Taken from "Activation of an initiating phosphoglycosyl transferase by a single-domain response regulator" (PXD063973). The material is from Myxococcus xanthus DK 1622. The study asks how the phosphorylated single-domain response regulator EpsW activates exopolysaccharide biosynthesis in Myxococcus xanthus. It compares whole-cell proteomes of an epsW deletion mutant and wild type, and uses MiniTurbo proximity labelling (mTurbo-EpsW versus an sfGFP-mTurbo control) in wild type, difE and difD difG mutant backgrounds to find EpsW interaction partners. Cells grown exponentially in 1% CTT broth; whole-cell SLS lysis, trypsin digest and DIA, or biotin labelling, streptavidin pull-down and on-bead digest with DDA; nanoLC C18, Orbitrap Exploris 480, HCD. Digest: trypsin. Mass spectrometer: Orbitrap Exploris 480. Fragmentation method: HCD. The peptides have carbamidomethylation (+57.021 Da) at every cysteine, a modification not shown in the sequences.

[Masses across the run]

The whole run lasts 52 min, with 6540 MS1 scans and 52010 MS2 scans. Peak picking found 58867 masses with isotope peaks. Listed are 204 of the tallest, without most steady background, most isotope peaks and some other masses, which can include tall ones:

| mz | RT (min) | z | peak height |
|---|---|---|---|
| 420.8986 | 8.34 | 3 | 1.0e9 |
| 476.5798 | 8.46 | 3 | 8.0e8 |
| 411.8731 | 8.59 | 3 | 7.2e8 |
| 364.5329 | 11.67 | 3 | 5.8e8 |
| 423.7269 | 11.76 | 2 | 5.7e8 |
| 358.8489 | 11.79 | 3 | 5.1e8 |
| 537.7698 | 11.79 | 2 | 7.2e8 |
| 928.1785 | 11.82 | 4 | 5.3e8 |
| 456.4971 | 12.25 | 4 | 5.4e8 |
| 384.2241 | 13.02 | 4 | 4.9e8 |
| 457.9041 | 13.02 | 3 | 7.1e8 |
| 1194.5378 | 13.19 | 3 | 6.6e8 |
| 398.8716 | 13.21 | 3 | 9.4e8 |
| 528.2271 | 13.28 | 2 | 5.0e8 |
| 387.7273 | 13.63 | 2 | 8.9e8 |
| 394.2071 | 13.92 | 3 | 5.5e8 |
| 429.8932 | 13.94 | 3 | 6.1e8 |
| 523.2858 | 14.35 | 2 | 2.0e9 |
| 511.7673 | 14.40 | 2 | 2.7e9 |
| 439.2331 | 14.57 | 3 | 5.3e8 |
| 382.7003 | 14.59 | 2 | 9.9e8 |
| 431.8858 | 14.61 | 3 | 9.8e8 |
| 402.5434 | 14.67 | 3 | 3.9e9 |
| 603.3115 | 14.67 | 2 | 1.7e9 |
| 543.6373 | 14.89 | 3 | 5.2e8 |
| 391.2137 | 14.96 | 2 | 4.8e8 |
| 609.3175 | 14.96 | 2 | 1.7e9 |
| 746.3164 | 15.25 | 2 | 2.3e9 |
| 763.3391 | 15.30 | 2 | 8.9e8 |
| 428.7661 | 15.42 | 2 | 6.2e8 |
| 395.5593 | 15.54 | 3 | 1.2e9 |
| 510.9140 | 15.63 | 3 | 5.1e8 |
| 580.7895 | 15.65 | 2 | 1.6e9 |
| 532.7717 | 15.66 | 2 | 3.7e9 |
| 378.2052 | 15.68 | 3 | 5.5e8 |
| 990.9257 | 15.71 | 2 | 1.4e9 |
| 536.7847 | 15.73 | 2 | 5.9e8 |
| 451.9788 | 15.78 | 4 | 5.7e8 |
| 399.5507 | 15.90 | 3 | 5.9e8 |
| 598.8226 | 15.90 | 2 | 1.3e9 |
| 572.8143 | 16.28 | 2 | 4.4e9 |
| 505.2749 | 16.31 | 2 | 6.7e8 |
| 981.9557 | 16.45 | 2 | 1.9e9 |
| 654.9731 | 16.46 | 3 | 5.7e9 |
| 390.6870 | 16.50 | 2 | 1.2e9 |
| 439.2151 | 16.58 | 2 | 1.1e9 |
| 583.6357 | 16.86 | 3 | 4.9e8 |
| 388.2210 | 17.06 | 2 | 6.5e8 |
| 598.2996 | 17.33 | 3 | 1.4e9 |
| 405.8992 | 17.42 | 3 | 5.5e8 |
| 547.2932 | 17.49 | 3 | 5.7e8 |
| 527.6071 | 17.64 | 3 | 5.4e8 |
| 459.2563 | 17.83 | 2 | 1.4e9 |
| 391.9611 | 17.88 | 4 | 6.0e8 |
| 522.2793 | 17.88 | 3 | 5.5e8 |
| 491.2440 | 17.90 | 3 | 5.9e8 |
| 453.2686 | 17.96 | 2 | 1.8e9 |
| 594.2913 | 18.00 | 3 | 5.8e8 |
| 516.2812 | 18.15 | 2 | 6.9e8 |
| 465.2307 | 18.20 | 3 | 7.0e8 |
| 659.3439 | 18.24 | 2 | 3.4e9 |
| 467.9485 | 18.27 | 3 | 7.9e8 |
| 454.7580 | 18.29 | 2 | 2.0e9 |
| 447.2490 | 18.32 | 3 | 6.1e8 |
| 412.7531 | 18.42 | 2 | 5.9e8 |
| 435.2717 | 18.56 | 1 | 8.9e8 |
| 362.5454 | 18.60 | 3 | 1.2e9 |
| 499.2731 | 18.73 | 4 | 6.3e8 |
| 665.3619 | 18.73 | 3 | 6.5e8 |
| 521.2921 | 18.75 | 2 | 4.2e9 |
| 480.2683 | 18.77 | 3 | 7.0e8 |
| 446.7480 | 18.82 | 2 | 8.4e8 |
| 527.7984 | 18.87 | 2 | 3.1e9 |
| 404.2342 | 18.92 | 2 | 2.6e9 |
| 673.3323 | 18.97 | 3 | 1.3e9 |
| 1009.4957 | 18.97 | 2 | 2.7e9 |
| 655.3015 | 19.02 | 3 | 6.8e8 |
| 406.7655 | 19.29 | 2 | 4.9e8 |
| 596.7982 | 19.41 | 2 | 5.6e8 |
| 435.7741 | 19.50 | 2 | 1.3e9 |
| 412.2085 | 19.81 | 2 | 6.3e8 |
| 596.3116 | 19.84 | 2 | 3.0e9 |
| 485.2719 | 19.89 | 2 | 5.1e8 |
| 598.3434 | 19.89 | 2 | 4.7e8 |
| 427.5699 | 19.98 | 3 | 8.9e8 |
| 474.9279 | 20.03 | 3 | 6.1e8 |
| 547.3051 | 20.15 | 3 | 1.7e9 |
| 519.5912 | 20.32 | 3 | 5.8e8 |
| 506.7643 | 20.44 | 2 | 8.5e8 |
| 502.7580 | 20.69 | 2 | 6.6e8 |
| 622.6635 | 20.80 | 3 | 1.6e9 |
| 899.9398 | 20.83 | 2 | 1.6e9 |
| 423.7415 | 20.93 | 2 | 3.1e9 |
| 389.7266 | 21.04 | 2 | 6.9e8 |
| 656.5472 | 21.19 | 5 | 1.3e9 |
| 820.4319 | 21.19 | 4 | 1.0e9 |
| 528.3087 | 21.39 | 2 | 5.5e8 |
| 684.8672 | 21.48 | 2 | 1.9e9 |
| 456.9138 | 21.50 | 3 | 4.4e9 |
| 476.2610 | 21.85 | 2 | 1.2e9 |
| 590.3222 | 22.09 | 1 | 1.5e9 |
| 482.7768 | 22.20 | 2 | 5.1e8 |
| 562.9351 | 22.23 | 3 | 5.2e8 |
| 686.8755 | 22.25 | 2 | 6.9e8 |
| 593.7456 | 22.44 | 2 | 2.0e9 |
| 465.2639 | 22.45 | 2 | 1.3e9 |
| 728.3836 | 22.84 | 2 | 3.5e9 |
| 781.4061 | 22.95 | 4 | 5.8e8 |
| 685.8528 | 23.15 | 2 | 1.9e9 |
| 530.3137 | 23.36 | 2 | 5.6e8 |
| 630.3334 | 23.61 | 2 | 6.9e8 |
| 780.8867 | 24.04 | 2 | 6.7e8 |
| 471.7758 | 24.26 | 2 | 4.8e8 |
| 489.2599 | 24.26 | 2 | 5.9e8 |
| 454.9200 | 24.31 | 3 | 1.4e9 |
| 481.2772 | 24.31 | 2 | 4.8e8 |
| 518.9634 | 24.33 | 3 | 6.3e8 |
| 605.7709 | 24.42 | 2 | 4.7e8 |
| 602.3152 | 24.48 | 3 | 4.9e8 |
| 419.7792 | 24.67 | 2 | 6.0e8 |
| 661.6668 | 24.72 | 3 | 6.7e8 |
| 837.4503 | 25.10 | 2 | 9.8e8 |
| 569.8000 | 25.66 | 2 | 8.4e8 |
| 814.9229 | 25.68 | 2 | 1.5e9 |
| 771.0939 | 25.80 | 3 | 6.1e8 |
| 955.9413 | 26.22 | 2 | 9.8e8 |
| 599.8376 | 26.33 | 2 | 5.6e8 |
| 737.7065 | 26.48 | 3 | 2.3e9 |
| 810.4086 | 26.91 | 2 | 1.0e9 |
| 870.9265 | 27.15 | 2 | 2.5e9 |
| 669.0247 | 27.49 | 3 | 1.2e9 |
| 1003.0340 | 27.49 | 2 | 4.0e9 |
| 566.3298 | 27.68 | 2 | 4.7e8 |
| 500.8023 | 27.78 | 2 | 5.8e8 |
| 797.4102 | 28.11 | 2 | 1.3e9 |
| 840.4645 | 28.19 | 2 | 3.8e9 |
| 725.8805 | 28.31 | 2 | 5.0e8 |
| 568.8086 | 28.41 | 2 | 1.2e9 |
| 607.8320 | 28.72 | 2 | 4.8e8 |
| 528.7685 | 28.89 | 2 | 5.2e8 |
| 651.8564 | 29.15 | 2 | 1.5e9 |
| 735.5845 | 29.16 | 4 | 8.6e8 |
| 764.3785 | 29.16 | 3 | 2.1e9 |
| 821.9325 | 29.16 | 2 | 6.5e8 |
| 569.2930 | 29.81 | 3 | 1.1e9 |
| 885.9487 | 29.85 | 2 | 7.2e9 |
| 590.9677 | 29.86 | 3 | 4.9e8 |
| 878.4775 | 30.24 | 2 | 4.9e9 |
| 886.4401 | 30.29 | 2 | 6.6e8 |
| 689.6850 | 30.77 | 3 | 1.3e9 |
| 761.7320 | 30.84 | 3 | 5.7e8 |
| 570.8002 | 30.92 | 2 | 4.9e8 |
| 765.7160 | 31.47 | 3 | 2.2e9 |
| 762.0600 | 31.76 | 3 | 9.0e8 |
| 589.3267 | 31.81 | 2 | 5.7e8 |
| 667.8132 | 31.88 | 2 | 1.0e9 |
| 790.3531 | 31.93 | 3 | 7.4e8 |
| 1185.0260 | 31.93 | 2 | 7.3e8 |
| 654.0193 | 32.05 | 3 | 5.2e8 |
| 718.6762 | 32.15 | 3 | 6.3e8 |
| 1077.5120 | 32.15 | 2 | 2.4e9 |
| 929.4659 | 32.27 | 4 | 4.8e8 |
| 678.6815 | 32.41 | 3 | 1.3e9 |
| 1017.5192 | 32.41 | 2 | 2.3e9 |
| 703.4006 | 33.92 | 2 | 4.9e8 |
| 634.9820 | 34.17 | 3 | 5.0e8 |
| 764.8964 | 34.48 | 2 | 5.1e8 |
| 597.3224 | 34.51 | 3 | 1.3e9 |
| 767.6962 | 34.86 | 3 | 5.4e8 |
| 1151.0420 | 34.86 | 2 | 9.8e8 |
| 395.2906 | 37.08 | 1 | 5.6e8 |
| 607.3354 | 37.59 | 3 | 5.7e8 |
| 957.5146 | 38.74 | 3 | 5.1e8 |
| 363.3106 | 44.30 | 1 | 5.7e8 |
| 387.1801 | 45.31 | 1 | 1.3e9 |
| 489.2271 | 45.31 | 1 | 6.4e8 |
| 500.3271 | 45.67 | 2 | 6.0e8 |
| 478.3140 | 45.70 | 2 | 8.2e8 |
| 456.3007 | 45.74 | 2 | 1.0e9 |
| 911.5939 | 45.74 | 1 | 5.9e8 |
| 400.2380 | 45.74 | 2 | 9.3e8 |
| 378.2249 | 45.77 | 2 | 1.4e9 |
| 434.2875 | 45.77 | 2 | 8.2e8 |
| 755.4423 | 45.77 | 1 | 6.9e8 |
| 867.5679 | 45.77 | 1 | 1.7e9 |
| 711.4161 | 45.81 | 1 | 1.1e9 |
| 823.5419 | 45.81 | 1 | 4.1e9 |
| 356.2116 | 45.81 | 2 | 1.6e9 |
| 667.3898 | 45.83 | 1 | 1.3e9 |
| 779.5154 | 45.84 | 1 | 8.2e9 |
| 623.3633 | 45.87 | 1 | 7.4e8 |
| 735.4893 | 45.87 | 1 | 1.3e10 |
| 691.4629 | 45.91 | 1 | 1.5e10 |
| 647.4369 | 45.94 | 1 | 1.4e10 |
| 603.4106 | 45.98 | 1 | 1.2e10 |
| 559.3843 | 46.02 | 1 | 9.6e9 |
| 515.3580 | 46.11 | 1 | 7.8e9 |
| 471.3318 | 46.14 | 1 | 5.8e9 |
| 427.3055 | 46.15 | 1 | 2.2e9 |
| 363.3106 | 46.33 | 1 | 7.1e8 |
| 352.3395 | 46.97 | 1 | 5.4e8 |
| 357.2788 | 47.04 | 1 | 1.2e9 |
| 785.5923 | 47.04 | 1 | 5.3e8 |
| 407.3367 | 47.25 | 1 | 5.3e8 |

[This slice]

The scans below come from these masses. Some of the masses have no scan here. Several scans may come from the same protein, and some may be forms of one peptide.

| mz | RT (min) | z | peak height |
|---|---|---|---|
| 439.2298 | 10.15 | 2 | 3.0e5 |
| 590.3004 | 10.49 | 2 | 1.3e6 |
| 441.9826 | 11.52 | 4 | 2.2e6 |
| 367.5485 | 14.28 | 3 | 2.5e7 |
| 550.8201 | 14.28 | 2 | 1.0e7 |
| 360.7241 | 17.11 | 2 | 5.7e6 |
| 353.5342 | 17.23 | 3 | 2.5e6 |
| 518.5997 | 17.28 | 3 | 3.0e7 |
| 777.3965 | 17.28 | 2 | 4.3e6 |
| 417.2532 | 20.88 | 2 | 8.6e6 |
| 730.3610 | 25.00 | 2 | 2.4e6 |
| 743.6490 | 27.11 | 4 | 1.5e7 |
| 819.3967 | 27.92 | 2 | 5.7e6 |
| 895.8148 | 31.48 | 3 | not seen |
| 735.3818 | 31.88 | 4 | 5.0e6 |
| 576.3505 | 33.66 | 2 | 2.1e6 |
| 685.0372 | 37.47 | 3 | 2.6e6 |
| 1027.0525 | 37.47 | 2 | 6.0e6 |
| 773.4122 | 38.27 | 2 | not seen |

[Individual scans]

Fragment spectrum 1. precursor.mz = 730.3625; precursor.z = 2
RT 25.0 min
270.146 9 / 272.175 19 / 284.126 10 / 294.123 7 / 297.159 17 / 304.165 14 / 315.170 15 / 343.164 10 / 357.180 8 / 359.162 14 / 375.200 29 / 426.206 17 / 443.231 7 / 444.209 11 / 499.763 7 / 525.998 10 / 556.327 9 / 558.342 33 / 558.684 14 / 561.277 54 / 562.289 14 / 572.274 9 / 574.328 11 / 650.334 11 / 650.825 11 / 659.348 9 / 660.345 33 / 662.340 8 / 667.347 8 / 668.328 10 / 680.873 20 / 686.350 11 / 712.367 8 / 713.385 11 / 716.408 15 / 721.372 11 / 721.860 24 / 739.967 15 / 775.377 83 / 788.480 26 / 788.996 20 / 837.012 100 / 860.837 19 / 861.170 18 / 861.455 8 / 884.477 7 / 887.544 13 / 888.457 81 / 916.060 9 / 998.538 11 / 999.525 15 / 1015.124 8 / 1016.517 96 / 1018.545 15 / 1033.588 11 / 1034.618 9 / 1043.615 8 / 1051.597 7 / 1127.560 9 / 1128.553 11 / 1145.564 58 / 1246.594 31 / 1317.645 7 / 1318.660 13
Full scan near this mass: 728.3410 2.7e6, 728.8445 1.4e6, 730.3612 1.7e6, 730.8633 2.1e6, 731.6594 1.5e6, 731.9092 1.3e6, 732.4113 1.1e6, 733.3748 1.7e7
Peaks accounted for:
304.17,y2
375.20,y3
561.28,y4
660.35,y5
775.38,y6
888.46,y7
1016.52,y8
1145.56,y9
1246.59,y10
1317.65,y11
315.17,b4
444.21,b5
572.27,b6
499.76,y8-H2O(2+)
1127.56,y9-H2O
1128.55,y9-NH3
297.16,b4-H2O
426.21,b5-H2O
667.35,b7-H2O
668.33,b7-NH3
721.86,parent-NH3(2+)
357.18,internal QLD
Suggested sequence: AAATEQLDVWAER
Reliability: very high
Source protein: Signal recognition particle receptor FtsY (ftsY, Q1D0F1)

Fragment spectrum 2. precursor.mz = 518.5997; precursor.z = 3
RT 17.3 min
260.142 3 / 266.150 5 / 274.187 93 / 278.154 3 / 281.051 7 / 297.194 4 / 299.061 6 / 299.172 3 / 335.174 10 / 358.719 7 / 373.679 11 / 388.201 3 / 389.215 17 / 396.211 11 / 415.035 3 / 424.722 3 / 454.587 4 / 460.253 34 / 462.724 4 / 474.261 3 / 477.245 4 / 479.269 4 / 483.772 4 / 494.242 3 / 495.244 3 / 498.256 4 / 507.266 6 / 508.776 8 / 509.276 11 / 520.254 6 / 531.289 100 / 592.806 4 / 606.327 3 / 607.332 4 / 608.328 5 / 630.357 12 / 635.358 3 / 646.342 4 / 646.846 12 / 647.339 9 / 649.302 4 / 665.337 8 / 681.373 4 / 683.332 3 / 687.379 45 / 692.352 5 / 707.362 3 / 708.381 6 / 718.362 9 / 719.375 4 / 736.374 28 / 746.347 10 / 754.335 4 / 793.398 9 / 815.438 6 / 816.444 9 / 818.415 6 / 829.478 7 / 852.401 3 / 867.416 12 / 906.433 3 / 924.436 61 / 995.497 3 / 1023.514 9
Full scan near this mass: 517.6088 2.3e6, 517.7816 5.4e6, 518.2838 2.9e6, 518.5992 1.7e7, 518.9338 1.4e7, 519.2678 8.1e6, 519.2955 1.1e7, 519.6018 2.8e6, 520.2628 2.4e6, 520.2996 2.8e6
Peaks accounted for:
274.19,y2
389.22,y3
460.25,y4
531.29,y5
266.15,y5(2+)
630.36,y6
687.38,y7
818.42,y8
299.17,b3
507.27,b5
665.34,b7
736.37,b8
867.42,b9
924.44,b10
462.72,b10(2+)
1023.51,b11
718.36,b8-H2O
906.43,b10-H2O
708.38,a8
Suggested sequence: GLQAHGTAMGVAADVR
Reliability: very high
Source protein: Oxidoreductase, short chain dehydrogenase/reductase family (MXAN_5838, Q1D048)

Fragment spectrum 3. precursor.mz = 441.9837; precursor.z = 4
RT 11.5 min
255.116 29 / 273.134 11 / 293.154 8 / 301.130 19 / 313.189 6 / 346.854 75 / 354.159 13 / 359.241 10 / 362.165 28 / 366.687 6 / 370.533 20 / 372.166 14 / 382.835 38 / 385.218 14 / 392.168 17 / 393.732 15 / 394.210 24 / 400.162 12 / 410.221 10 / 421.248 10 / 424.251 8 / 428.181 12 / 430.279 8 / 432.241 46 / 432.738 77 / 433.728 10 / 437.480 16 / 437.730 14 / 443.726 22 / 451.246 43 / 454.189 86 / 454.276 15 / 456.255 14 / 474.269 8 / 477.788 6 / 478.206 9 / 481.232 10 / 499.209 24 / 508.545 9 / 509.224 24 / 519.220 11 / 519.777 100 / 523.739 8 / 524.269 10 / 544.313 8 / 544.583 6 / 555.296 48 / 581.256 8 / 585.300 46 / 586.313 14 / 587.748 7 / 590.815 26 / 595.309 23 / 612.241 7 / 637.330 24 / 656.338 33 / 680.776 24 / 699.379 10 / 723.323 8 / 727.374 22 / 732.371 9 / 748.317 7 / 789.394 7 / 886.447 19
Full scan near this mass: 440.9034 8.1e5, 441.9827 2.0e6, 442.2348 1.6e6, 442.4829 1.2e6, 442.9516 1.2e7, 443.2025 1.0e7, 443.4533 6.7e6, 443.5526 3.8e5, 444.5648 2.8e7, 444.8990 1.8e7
Peaks accounted for:
359.24,y3
430.28,y4
393.73,y7(2+)
451.25,y8(2+)
519.78,y9(2+)
346.85,y9(3+)
555.30,y10(2+)
370.53,y10(3+)
590.82,y11(2+)
394.21,y11(3+)
385.22,b3
456.26,b4
585.30,b5
293.15,b5(2+)
656.34,b6
727.37,b7
481.23,b9-H2O(2+)
699.38,a7
437.48,parent-H2O(4+)
437.73,parent-NH3(4+)
Suggested sequence: LRDAEAAHDRAEALAR
Reliability: very high
Source protein: Signal recognition particle receptor FtsY (ftsY, Q1D0F1)

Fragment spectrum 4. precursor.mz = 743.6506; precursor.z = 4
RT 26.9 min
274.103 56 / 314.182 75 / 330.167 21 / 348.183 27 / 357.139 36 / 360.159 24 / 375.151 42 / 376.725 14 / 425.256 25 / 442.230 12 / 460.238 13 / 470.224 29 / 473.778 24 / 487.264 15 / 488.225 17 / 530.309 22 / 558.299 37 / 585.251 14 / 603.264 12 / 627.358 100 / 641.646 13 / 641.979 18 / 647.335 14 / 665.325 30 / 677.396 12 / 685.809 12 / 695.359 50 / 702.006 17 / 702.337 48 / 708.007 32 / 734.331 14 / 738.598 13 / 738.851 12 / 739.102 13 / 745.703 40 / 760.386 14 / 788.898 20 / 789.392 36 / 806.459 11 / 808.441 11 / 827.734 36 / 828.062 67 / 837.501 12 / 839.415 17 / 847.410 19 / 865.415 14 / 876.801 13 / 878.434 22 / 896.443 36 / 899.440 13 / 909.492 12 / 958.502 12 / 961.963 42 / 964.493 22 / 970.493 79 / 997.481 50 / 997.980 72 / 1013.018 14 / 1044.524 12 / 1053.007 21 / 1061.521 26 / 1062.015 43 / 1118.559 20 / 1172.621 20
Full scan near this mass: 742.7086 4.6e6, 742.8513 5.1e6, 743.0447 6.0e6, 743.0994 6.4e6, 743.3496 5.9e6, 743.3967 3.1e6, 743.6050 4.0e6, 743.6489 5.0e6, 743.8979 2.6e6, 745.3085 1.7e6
Peaks accounted for: no assignments
Suggested sequence: no reliable match
A peptide near this m/z would explain some peaks: SGETLDMLQAMNTGHDGSLTTLHANTPR [z=4] - b3 274.10, b4 375.15, y4 487.26, y5 558.30, b6 603.26, y6 695.36, y7 808.44, y8 909.49

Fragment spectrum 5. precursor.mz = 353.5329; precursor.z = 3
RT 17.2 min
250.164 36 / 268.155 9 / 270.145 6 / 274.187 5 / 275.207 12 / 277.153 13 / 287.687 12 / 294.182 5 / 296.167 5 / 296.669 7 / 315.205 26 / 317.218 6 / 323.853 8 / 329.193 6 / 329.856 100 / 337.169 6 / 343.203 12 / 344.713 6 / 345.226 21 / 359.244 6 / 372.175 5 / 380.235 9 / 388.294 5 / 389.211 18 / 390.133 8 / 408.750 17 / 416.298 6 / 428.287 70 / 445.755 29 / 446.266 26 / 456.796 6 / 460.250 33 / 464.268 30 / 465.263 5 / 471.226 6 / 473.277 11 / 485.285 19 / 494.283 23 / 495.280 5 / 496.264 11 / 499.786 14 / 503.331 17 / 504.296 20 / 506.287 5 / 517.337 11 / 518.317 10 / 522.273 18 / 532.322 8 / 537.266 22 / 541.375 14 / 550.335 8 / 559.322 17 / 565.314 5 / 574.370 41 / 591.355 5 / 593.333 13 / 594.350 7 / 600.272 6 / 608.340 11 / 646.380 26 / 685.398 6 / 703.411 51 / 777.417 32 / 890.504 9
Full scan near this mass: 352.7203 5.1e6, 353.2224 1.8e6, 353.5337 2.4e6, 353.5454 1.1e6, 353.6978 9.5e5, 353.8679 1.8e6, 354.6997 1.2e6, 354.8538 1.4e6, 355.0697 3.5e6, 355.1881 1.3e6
Peaks accounted for:
275.21,y2
388.29,y3
517.34,y4
646.38,y5
777.42,y6
389.21,y6(2+)
890.50,y7
445.76,y7(2+)
494.28,y8(2+)
329.86,y8(3+)
250.16,y4-H2O(2+)
372.18,internal EEL
390.13,internal MEE
471.23,internal PLME
600.27,internal PLMEE
Suggested sequence: APLMEELKK
Reliability: high
Source protein: Signal recognition particle receptor FtsY (ftsY, Q1D0F1)

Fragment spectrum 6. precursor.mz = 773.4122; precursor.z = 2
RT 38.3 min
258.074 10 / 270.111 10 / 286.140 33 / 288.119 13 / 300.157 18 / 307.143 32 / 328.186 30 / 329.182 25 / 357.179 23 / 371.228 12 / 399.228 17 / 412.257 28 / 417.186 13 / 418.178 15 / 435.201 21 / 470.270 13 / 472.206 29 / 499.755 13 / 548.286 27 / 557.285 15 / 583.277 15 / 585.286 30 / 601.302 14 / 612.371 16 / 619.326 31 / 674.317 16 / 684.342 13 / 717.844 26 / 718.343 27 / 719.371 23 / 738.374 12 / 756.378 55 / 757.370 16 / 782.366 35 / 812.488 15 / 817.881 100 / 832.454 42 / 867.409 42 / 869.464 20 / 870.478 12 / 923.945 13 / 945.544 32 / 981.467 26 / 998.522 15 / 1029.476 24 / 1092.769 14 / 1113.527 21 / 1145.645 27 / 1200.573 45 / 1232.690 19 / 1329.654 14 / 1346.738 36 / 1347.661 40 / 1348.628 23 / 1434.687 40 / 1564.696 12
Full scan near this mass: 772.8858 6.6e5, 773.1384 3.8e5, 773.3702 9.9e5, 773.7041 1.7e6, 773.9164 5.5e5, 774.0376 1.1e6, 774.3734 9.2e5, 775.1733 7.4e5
Peaks accounted for:
719.37,y5
832.45,y6
945.54,y7
1145.65,y9
1232.69,y10
1346.74,y11
601.30,b6
583.28,b6-H2O
Suggested sequence: AQNSSLLLNMIWR
Reliability: very high
Source protein: Transcriptional regulator, ROK family (MXAN_6549, Q1CY52)
Probable co-eluting peptide: DAGIDLVAESFSDEIHAIQCK [z=3] - y2 307.14, b4 357.18, b5 472.21, y4 548.29, y5 619.33, y8 998.52, y10 1200.57, y12 1434.69

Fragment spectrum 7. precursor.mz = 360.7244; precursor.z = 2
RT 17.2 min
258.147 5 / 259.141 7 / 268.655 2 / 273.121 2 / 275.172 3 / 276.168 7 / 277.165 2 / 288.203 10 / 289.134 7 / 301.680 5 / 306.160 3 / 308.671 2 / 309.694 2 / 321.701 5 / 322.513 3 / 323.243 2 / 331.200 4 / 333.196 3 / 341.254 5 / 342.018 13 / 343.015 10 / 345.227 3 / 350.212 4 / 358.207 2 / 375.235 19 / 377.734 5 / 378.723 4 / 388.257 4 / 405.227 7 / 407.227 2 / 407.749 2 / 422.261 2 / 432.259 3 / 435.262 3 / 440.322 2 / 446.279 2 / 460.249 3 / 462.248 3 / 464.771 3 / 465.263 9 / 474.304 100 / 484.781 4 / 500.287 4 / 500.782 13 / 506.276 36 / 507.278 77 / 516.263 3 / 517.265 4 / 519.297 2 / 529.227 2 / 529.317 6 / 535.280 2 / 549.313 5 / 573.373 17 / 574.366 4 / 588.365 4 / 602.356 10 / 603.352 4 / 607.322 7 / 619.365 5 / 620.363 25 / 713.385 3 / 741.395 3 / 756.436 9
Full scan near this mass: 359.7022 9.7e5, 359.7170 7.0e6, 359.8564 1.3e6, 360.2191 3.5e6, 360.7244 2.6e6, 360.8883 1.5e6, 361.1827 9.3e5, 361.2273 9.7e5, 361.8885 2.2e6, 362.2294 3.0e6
Peaks accounted for:
275.17,y3
474.30,y5
573.37,y6
375.24,b3
446.28,b4
258.15,y3-NH3
Suggested sequence: FVKAGAK
Reliability: moderate
Source protein: Oxidoreductase, short chain dehydrogenase/reductase family (MXAN_5838, Q1D048), if the peptide is right

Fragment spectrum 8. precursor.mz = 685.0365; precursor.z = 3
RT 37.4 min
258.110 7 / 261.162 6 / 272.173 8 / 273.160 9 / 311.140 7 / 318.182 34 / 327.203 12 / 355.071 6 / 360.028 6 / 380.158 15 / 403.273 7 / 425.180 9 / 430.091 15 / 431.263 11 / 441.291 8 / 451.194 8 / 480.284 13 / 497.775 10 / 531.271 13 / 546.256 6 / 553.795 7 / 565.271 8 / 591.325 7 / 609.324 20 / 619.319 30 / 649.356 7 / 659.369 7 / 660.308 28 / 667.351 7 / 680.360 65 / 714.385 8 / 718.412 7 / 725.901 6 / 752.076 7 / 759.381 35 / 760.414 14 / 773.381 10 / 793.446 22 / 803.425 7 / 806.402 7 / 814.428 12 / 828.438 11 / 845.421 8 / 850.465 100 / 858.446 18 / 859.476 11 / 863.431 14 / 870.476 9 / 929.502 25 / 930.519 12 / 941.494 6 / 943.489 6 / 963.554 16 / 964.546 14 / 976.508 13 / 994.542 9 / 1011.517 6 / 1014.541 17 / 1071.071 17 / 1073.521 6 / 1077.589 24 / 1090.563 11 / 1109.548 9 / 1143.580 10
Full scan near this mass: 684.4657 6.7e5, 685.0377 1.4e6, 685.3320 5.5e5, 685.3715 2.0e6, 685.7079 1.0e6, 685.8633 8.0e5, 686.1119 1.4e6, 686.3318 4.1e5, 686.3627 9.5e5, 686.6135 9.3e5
Peaks accounted for:
480.28,y4
609.32,y5
680.36,y6
793.45,y7
850.47,y8
963.55,y9
1077.59,y10
318.18,b3
431.26,b4
806.40,b9
863.43,b10
976.51,b11
1090.56,b12
845.42,b10-H2O
1073.52,b12-NH3
403.27,a4
261.16,internal FI
Suggested sequence: VAFISGGSSGINLGIAESFVK
Reliability: very high
Source protein: Oxidoreductase, short chain dehydrogenase/reductase family (MXAN_5838, Q1D048)
Probable co-eluting peptide: EQGTAILDDVAKDLKDVAVVEQMPR [z=4] - b2 258.11, y2 272.17, y4 531.27, y6 759.38, y7 858.45, y10 1143.58

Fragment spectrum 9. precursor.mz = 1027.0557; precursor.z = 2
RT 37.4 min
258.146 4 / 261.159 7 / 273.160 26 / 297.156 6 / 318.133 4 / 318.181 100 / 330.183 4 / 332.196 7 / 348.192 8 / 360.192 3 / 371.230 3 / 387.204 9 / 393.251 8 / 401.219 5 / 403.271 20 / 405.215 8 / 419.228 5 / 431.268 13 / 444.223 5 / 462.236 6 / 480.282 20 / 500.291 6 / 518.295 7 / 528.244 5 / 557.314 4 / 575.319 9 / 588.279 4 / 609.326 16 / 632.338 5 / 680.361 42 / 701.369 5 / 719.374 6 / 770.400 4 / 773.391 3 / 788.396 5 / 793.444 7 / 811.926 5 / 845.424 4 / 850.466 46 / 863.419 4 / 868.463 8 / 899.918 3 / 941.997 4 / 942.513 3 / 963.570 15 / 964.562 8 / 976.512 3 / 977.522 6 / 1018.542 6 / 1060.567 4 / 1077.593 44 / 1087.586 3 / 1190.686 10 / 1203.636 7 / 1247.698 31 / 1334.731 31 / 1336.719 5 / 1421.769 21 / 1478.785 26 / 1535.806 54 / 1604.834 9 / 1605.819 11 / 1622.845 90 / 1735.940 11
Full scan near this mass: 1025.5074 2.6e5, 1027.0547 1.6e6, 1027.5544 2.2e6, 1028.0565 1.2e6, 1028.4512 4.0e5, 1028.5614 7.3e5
Same neutral mass as scan 8, at another charge and at about the same time. Recurring here: that scan's b10, b11, y4, y5, y6, y7, y8 and y10.
Peaks accounted for:
393.25,y3
480.28,y4
609.33,y5
680.36,y6
793.44,y7
850.47,y8
1077.59,y10
1190.69,y11
1247.70,y12
1334.73,y13
1421.77,y14
1478.79,y15
1535.81,y16
1622.85,y17
811.93,y17(2+)
1735.94,y18
868.46,y18(2+)
942.00,y19(2+)
977.52,y20(2+)
318.18,b3
431.27,b4
518.30,b5
575.32,b6
632.34,b7
719.37,b8
863.42,b10
976.51,b11
1203.64,b13
1060.57,y10-NH3
1604.83,y17-H2O
1605.82,y17-NH3
500.29,b5-H2O
557.31,b6-H2O
701.37,b8-H2O
788.40,b9-H2O
845.42,b10-H2O
403.27,a4
1018.54,parent-NH3(2+)
258.15,internal ISG
261.16,internal FI
330.18,internal FIS-H2O
332.20,internal AFI
348.19,internal FIS
405.22,internal FISG
419.23,internal AFIS
Suggested sequence: VAFISGGSSGINLGIAESFVK
Reliability: very high
Source protein: Oxidoreductase, short chain dehydrogenase/reductase family (MXAN_5838, Q1D048)

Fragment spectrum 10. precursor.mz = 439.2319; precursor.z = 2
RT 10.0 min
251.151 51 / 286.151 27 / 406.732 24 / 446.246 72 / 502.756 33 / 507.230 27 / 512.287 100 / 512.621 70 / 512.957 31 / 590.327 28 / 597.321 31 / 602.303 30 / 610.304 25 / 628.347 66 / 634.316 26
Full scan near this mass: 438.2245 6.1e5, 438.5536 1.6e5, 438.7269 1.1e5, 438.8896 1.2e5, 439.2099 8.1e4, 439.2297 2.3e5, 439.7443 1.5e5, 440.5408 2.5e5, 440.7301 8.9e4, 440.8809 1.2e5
Peaks accounted for: no assignments
Suggested sequence: no reliable match

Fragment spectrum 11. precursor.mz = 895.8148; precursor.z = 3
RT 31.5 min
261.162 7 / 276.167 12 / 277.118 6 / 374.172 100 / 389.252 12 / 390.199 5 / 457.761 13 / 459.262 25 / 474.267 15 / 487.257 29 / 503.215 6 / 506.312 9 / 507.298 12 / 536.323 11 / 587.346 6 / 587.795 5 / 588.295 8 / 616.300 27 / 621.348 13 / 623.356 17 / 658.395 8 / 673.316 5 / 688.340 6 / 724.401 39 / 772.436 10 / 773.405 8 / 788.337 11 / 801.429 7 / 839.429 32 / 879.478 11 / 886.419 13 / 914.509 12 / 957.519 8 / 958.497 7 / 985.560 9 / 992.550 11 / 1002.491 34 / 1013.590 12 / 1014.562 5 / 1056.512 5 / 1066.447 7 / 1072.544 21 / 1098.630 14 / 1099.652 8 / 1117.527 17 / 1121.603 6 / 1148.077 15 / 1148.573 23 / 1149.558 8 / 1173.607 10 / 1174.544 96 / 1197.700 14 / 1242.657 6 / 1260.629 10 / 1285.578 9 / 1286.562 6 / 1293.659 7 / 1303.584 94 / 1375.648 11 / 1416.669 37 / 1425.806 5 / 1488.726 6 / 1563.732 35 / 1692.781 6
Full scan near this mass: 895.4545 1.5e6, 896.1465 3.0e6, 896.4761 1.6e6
Peaks accounted for:
474.27,y4
587.35,y5
658.40,y6
772.44,y7
957.52,y9
1072.54,y10
1173.61,y11
1260.63,y12
1375.65,y13
688.34,y13(2+)
1488.73,y14
507.30,b6
773.41,b8
985.56,b10
1098.63,b11
1197.70,b12
1425.81,b14
1242.66,y24-NH3(2+)
Suggested sequence: ALPGAPHEVLLVLDSTN(deam)GQNAIQQAK
Reliability: high
Source protein: Signal recognition particle receptor FtsY (ftsY, Q1D0F1)

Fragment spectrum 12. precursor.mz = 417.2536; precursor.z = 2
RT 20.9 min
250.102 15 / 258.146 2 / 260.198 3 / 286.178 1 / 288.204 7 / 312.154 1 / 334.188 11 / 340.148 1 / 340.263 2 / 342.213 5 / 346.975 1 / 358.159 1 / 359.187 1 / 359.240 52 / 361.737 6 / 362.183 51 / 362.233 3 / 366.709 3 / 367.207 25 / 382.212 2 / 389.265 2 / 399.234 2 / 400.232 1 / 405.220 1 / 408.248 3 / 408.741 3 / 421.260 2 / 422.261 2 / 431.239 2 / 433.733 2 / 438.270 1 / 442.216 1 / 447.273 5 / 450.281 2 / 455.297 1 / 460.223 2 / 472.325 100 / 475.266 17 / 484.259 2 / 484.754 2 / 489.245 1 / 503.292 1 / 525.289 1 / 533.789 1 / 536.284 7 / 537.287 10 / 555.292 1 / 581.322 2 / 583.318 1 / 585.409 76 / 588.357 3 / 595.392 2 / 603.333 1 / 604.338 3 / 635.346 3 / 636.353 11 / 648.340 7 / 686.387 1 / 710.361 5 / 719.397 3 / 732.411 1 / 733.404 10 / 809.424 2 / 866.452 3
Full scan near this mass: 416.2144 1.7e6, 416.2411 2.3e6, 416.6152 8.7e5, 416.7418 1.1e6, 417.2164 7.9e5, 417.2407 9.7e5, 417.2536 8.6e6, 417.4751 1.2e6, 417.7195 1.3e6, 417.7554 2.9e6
Peaks accounted for: no assignments
Suggested sequence: unassigned

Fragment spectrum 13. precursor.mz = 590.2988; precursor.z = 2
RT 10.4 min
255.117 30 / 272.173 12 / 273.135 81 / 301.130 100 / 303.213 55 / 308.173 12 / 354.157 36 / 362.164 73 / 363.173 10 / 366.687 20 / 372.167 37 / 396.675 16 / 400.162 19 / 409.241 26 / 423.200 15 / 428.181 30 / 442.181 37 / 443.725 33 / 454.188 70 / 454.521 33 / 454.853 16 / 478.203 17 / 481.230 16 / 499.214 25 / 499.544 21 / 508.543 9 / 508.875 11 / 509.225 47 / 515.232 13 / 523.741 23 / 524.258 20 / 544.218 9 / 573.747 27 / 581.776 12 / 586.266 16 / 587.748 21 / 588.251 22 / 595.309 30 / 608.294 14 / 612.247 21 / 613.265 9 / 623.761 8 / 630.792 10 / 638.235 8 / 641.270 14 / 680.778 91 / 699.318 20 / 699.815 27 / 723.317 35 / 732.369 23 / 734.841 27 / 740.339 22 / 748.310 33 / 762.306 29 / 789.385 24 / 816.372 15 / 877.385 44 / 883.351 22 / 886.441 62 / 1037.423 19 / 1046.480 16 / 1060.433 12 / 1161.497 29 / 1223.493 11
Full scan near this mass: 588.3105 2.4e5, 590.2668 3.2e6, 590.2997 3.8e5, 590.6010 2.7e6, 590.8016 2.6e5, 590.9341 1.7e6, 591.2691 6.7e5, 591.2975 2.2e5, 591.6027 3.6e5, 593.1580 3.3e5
Peaks accounted for: no assignments
Suggested sequence: unknown

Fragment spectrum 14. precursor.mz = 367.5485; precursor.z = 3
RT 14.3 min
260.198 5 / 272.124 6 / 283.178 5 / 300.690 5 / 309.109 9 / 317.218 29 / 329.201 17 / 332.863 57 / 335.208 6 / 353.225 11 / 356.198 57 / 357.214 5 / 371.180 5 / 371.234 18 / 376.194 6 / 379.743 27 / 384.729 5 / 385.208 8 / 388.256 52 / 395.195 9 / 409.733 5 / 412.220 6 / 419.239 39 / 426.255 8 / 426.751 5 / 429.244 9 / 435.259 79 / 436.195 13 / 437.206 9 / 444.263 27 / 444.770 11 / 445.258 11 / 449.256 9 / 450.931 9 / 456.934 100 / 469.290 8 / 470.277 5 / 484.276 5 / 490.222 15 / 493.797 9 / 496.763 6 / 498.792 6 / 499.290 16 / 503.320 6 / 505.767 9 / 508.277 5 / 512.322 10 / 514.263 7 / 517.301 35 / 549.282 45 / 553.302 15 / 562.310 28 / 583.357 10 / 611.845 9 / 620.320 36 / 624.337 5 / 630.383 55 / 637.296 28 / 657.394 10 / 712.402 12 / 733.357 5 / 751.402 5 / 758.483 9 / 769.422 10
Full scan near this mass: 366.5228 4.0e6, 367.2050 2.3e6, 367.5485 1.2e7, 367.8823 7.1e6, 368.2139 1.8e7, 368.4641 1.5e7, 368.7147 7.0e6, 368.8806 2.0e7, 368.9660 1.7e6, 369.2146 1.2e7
Peaks accounted for:
317.22,y3
388.26,y4
517.30,y5
630.38,y6
758.48,y7
379.74,y7(2+)
444.26,y8(2+)
493.80,y9(2+)
371.23,y4-NH3
499.29,y5-H2O
435.26,y8-H2O(2+)
272.12,internal EAA
357.21,internal VEK
385.21,internal LEAA
Suggested sequence: NVEKLEAAVK
Reliability: very high
Source protein: Oxidoreductase, short chain dehydrogenase/reductase family (MXAN_5838, Q1D048)

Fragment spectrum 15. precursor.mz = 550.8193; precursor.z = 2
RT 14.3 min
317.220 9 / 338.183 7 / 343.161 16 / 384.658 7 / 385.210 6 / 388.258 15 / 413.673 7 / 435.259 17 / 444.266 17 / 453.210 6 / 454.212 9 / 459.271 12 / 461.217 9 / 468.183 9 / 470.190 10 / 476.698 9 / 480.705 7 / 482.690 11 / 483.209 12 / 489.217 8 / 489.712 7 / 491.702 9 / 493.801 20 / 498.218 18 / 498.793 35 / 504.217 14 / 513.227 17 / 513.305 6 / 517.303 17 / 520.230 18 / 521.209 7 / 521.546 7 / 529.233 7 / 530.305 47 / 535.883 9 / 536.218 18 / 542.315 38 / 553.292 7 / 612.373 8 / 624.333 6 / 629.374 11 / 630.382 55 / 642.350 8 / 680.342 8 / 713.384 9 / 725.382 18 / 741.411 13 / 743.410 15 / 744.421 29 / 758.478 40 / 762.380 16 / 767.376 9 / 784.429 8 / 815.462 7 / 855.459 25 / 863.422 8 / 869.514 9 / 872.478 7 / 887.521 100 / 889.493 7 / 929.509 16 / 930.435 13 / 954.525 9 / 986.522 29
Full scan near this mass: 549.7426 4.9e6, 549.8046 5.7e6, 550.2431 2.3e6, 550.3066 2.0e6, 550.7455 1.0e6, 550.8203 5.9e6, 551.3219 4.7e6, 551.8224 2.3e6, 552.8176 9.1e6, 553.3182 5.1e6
The same neutral mass as scan 14, in a different charge state and at about the same time. The peaks in common include scan 14's y3, y4, y5, y6, y7, y8(2+) and y9(2+).
Peaks accounted for:
317.22,y3
388.26,y4
517.30,y5
630.38,y6
758.48,y7
887.52,y8
444.27,y8(2+)
493.80,y9(2+)
343.16,b3
713.38,b6
784.43,b7
855.46,b8
954.53,b9
612.37,y6-H2O
869.51,y8-H2O
435.26,y8-H2O(2+)
542.32,parent-NH3(2+)
385.21,internal LEAA
Suggested sequence: NVEKLEAAVK
Reliability: very high
Source protein: Oxidoreductase, short chain dehydrogenase/reductase family (MXAN_5838, Q1D048)

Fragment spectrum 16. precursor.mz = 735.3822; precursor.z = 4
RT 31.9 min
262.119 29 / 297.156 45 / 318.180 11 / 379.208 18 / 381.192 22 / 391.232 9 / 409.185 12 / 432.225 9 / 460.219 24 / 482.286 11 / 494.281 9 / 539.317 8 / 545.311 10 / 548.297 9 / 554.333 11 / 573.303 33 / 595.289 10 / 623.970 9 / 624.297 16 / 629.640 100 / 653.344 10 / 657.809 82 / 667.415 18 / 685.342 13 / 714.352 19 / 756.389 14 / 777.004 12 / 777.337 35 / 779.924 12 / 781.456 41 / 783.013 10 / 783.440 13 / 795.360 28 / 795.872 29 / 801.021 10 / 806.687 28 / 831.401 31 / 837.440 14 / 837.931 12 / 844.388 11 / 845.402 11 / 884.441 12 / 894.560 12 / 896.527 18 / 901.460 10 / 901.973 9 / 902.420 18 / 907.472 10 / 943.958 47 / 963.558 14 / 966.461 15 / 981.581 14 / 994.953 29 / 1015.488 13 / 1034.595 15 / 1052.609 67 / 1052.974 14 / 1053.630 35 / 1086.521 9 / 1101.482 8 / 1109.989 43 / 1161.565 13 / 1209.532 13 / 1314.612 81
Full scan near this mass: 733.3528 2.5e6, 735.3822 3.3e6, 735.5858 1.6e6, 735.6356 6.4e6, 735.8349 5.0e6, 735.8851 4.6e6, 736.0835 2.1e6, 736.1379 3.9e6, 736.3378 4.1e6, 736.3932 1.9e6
Peaks accounted for:
685.34,y6
756.39,y7
884.44,y8
1015.49,y9
1086.52,y10
1314.61,y12
657.81,y12(2+)
714.35,y13(2+)
831.40,y15(2+)
943.96,y17(2+)
629.64,y17(3+)
554.33,b6
667.42,b7
781.46,b8
391.23,b8(2+)
981.58,b10
1052.61,b11
963.56,b10-H2O
482.29,b10-H2O(2+)
1034.60,b11-H2O
297.16,internal APQ
460.22,internal PQAY
539.32,internal PGASLI
573.30,internal PQAYL
Suggested sequence: KPGASLINISAPQAYLPMAMQAHVCAAK
Reliability: very high
Source protein: Oxidoreductase, short chain dehydrogenase/reductase family (MXAN_5838, Q1D048)

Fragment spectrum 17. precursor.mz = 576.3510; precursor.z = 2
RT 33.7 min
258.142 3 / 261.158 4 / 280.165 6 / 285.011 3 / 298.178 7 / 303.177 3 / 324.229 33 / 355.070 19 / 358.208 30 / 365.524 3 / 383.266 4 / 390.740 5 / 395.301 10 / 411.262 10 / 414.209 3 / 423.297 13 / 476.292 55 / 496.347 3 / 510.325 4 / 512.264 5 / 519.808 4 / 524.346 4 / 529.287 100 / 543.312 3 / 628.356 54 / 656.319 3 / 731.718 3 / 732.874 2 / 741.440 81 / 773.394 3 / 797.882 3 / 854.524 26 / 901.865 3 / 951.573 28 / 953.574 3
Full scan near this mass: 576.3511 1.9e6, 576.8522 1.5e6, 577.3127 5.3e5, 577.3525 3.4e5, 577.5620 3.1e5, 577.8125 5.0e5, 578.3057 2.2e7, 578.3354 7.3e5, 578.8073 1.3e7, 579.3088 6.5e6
Peaks accounted for:
529.29,y4
628.36,y5
741.44,y6
854.52,y7
951.57,y8
476.29,y8(2+)
519.81,y9(2+)
298.18,b3
411.26,b4
524.35,b5
512.26,y4-NH3
280.17,b3-H2O
383.27,a4
496.35,a5
324.23,internal PLL
423.30,internal PLLV
Suggested sequence: LSPLLVPAWR
Reliability: very high
Source protein: Transcriptional regulator, ROK family (MXAN_6549, Q1CY52)

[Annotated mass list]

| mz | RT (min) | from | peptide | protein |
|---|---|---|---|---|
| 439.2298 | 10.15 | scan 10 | not assigned | - |
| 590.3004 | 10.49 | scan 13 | not assigned | - |
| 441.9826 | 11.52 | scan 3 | LRDAEAAHDRAEALAR | ftsY |
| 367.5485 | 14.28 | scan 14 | NVEKLEAAVK | Oxidoreductase, short chain dehydrogenase/reductase family (Q1D048) |
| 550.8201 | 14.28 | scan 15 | NVEKLEAAVK | Oxidoreductase, short chain dehydrogenase/reductase family (Q1D048) |
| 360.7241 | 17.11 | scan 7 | FVKAGAK (uncertain) | Oxidoreductase, short chain dehydrogenase/reductase family (Q1D048), if the peptide is right |
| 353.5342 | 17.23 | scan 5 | APLMEELKK | ftsY |
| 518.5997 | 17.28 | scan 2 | GLQAHGTAMGVAADVR | Oxidoreductase, short chain dehydrogenase/reductase family (Q1D048) |
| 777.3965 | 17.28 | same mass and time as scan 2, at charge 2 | GLQAHGTAMGVAADVR | Oxidoreductase, short chain dehydrogenase/reductase family (Q1D048) |
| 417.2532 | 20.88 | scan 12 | not assigned | - |
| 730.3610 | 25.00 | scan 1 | AAATEQLDVWAER | ftsY |
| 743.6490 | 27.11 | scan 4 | not assigned | - |
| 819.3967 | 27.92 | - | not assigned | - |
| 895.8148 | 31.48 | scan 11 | ALPGAPHEVLLVLDSTN(deam)GQNAIQQAK | ftsY |
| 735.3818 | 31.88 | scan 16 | KPGASLINISAPQAYLPMAMQAHVCAAK | Oxidoreductase, short chain dehydrogenase/reductase family (Q1D048) |
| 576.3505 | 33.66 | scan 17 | LSPLLVPAWR | Transcriptional regulator, ROK family (Q1CY52) |
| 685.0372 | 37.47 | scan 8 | VAFISGGSSGINLGIAESFVK | Oxidoreductase, short chain dehydrogenase/reductase family (Q1D048) |
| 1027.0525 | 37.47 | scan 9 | VAFISGGSSGINLGIAESFVK | Oxidoreductase, short chain dehydrogenase/reductase family (Q1D048) |
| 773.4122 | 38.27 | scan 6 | AQNSSLLLNMIWR | Transcriptional regulator, ROK family (Q1CY52) |

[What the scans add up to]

- Scans 1, 3, 5 and 11: 4 peptides of Signal recognition particle receptor FtsY (ftsY, Q1D0F1). These scans cover residues 52-67, 303-315, 360-368 and 376-401 of its 463 residues.
- Scans 2, 8, 9, 14, 15 and 16: 4 peptides of Oxidoreductase, short chain dehydrogenase/reductase family (MXAN_5838, Q1D048). These scans cover residues 15-35, 46-71 and 137-164 of its 267 residues. Scan 7 may belong here too.
- Scans 6 and 17: 2 peptides of Transcriptional regulator, ROK family (MXAN_6549, Q1CY52). These scans cover residues 17-29 and 167-176 of its 408 residues.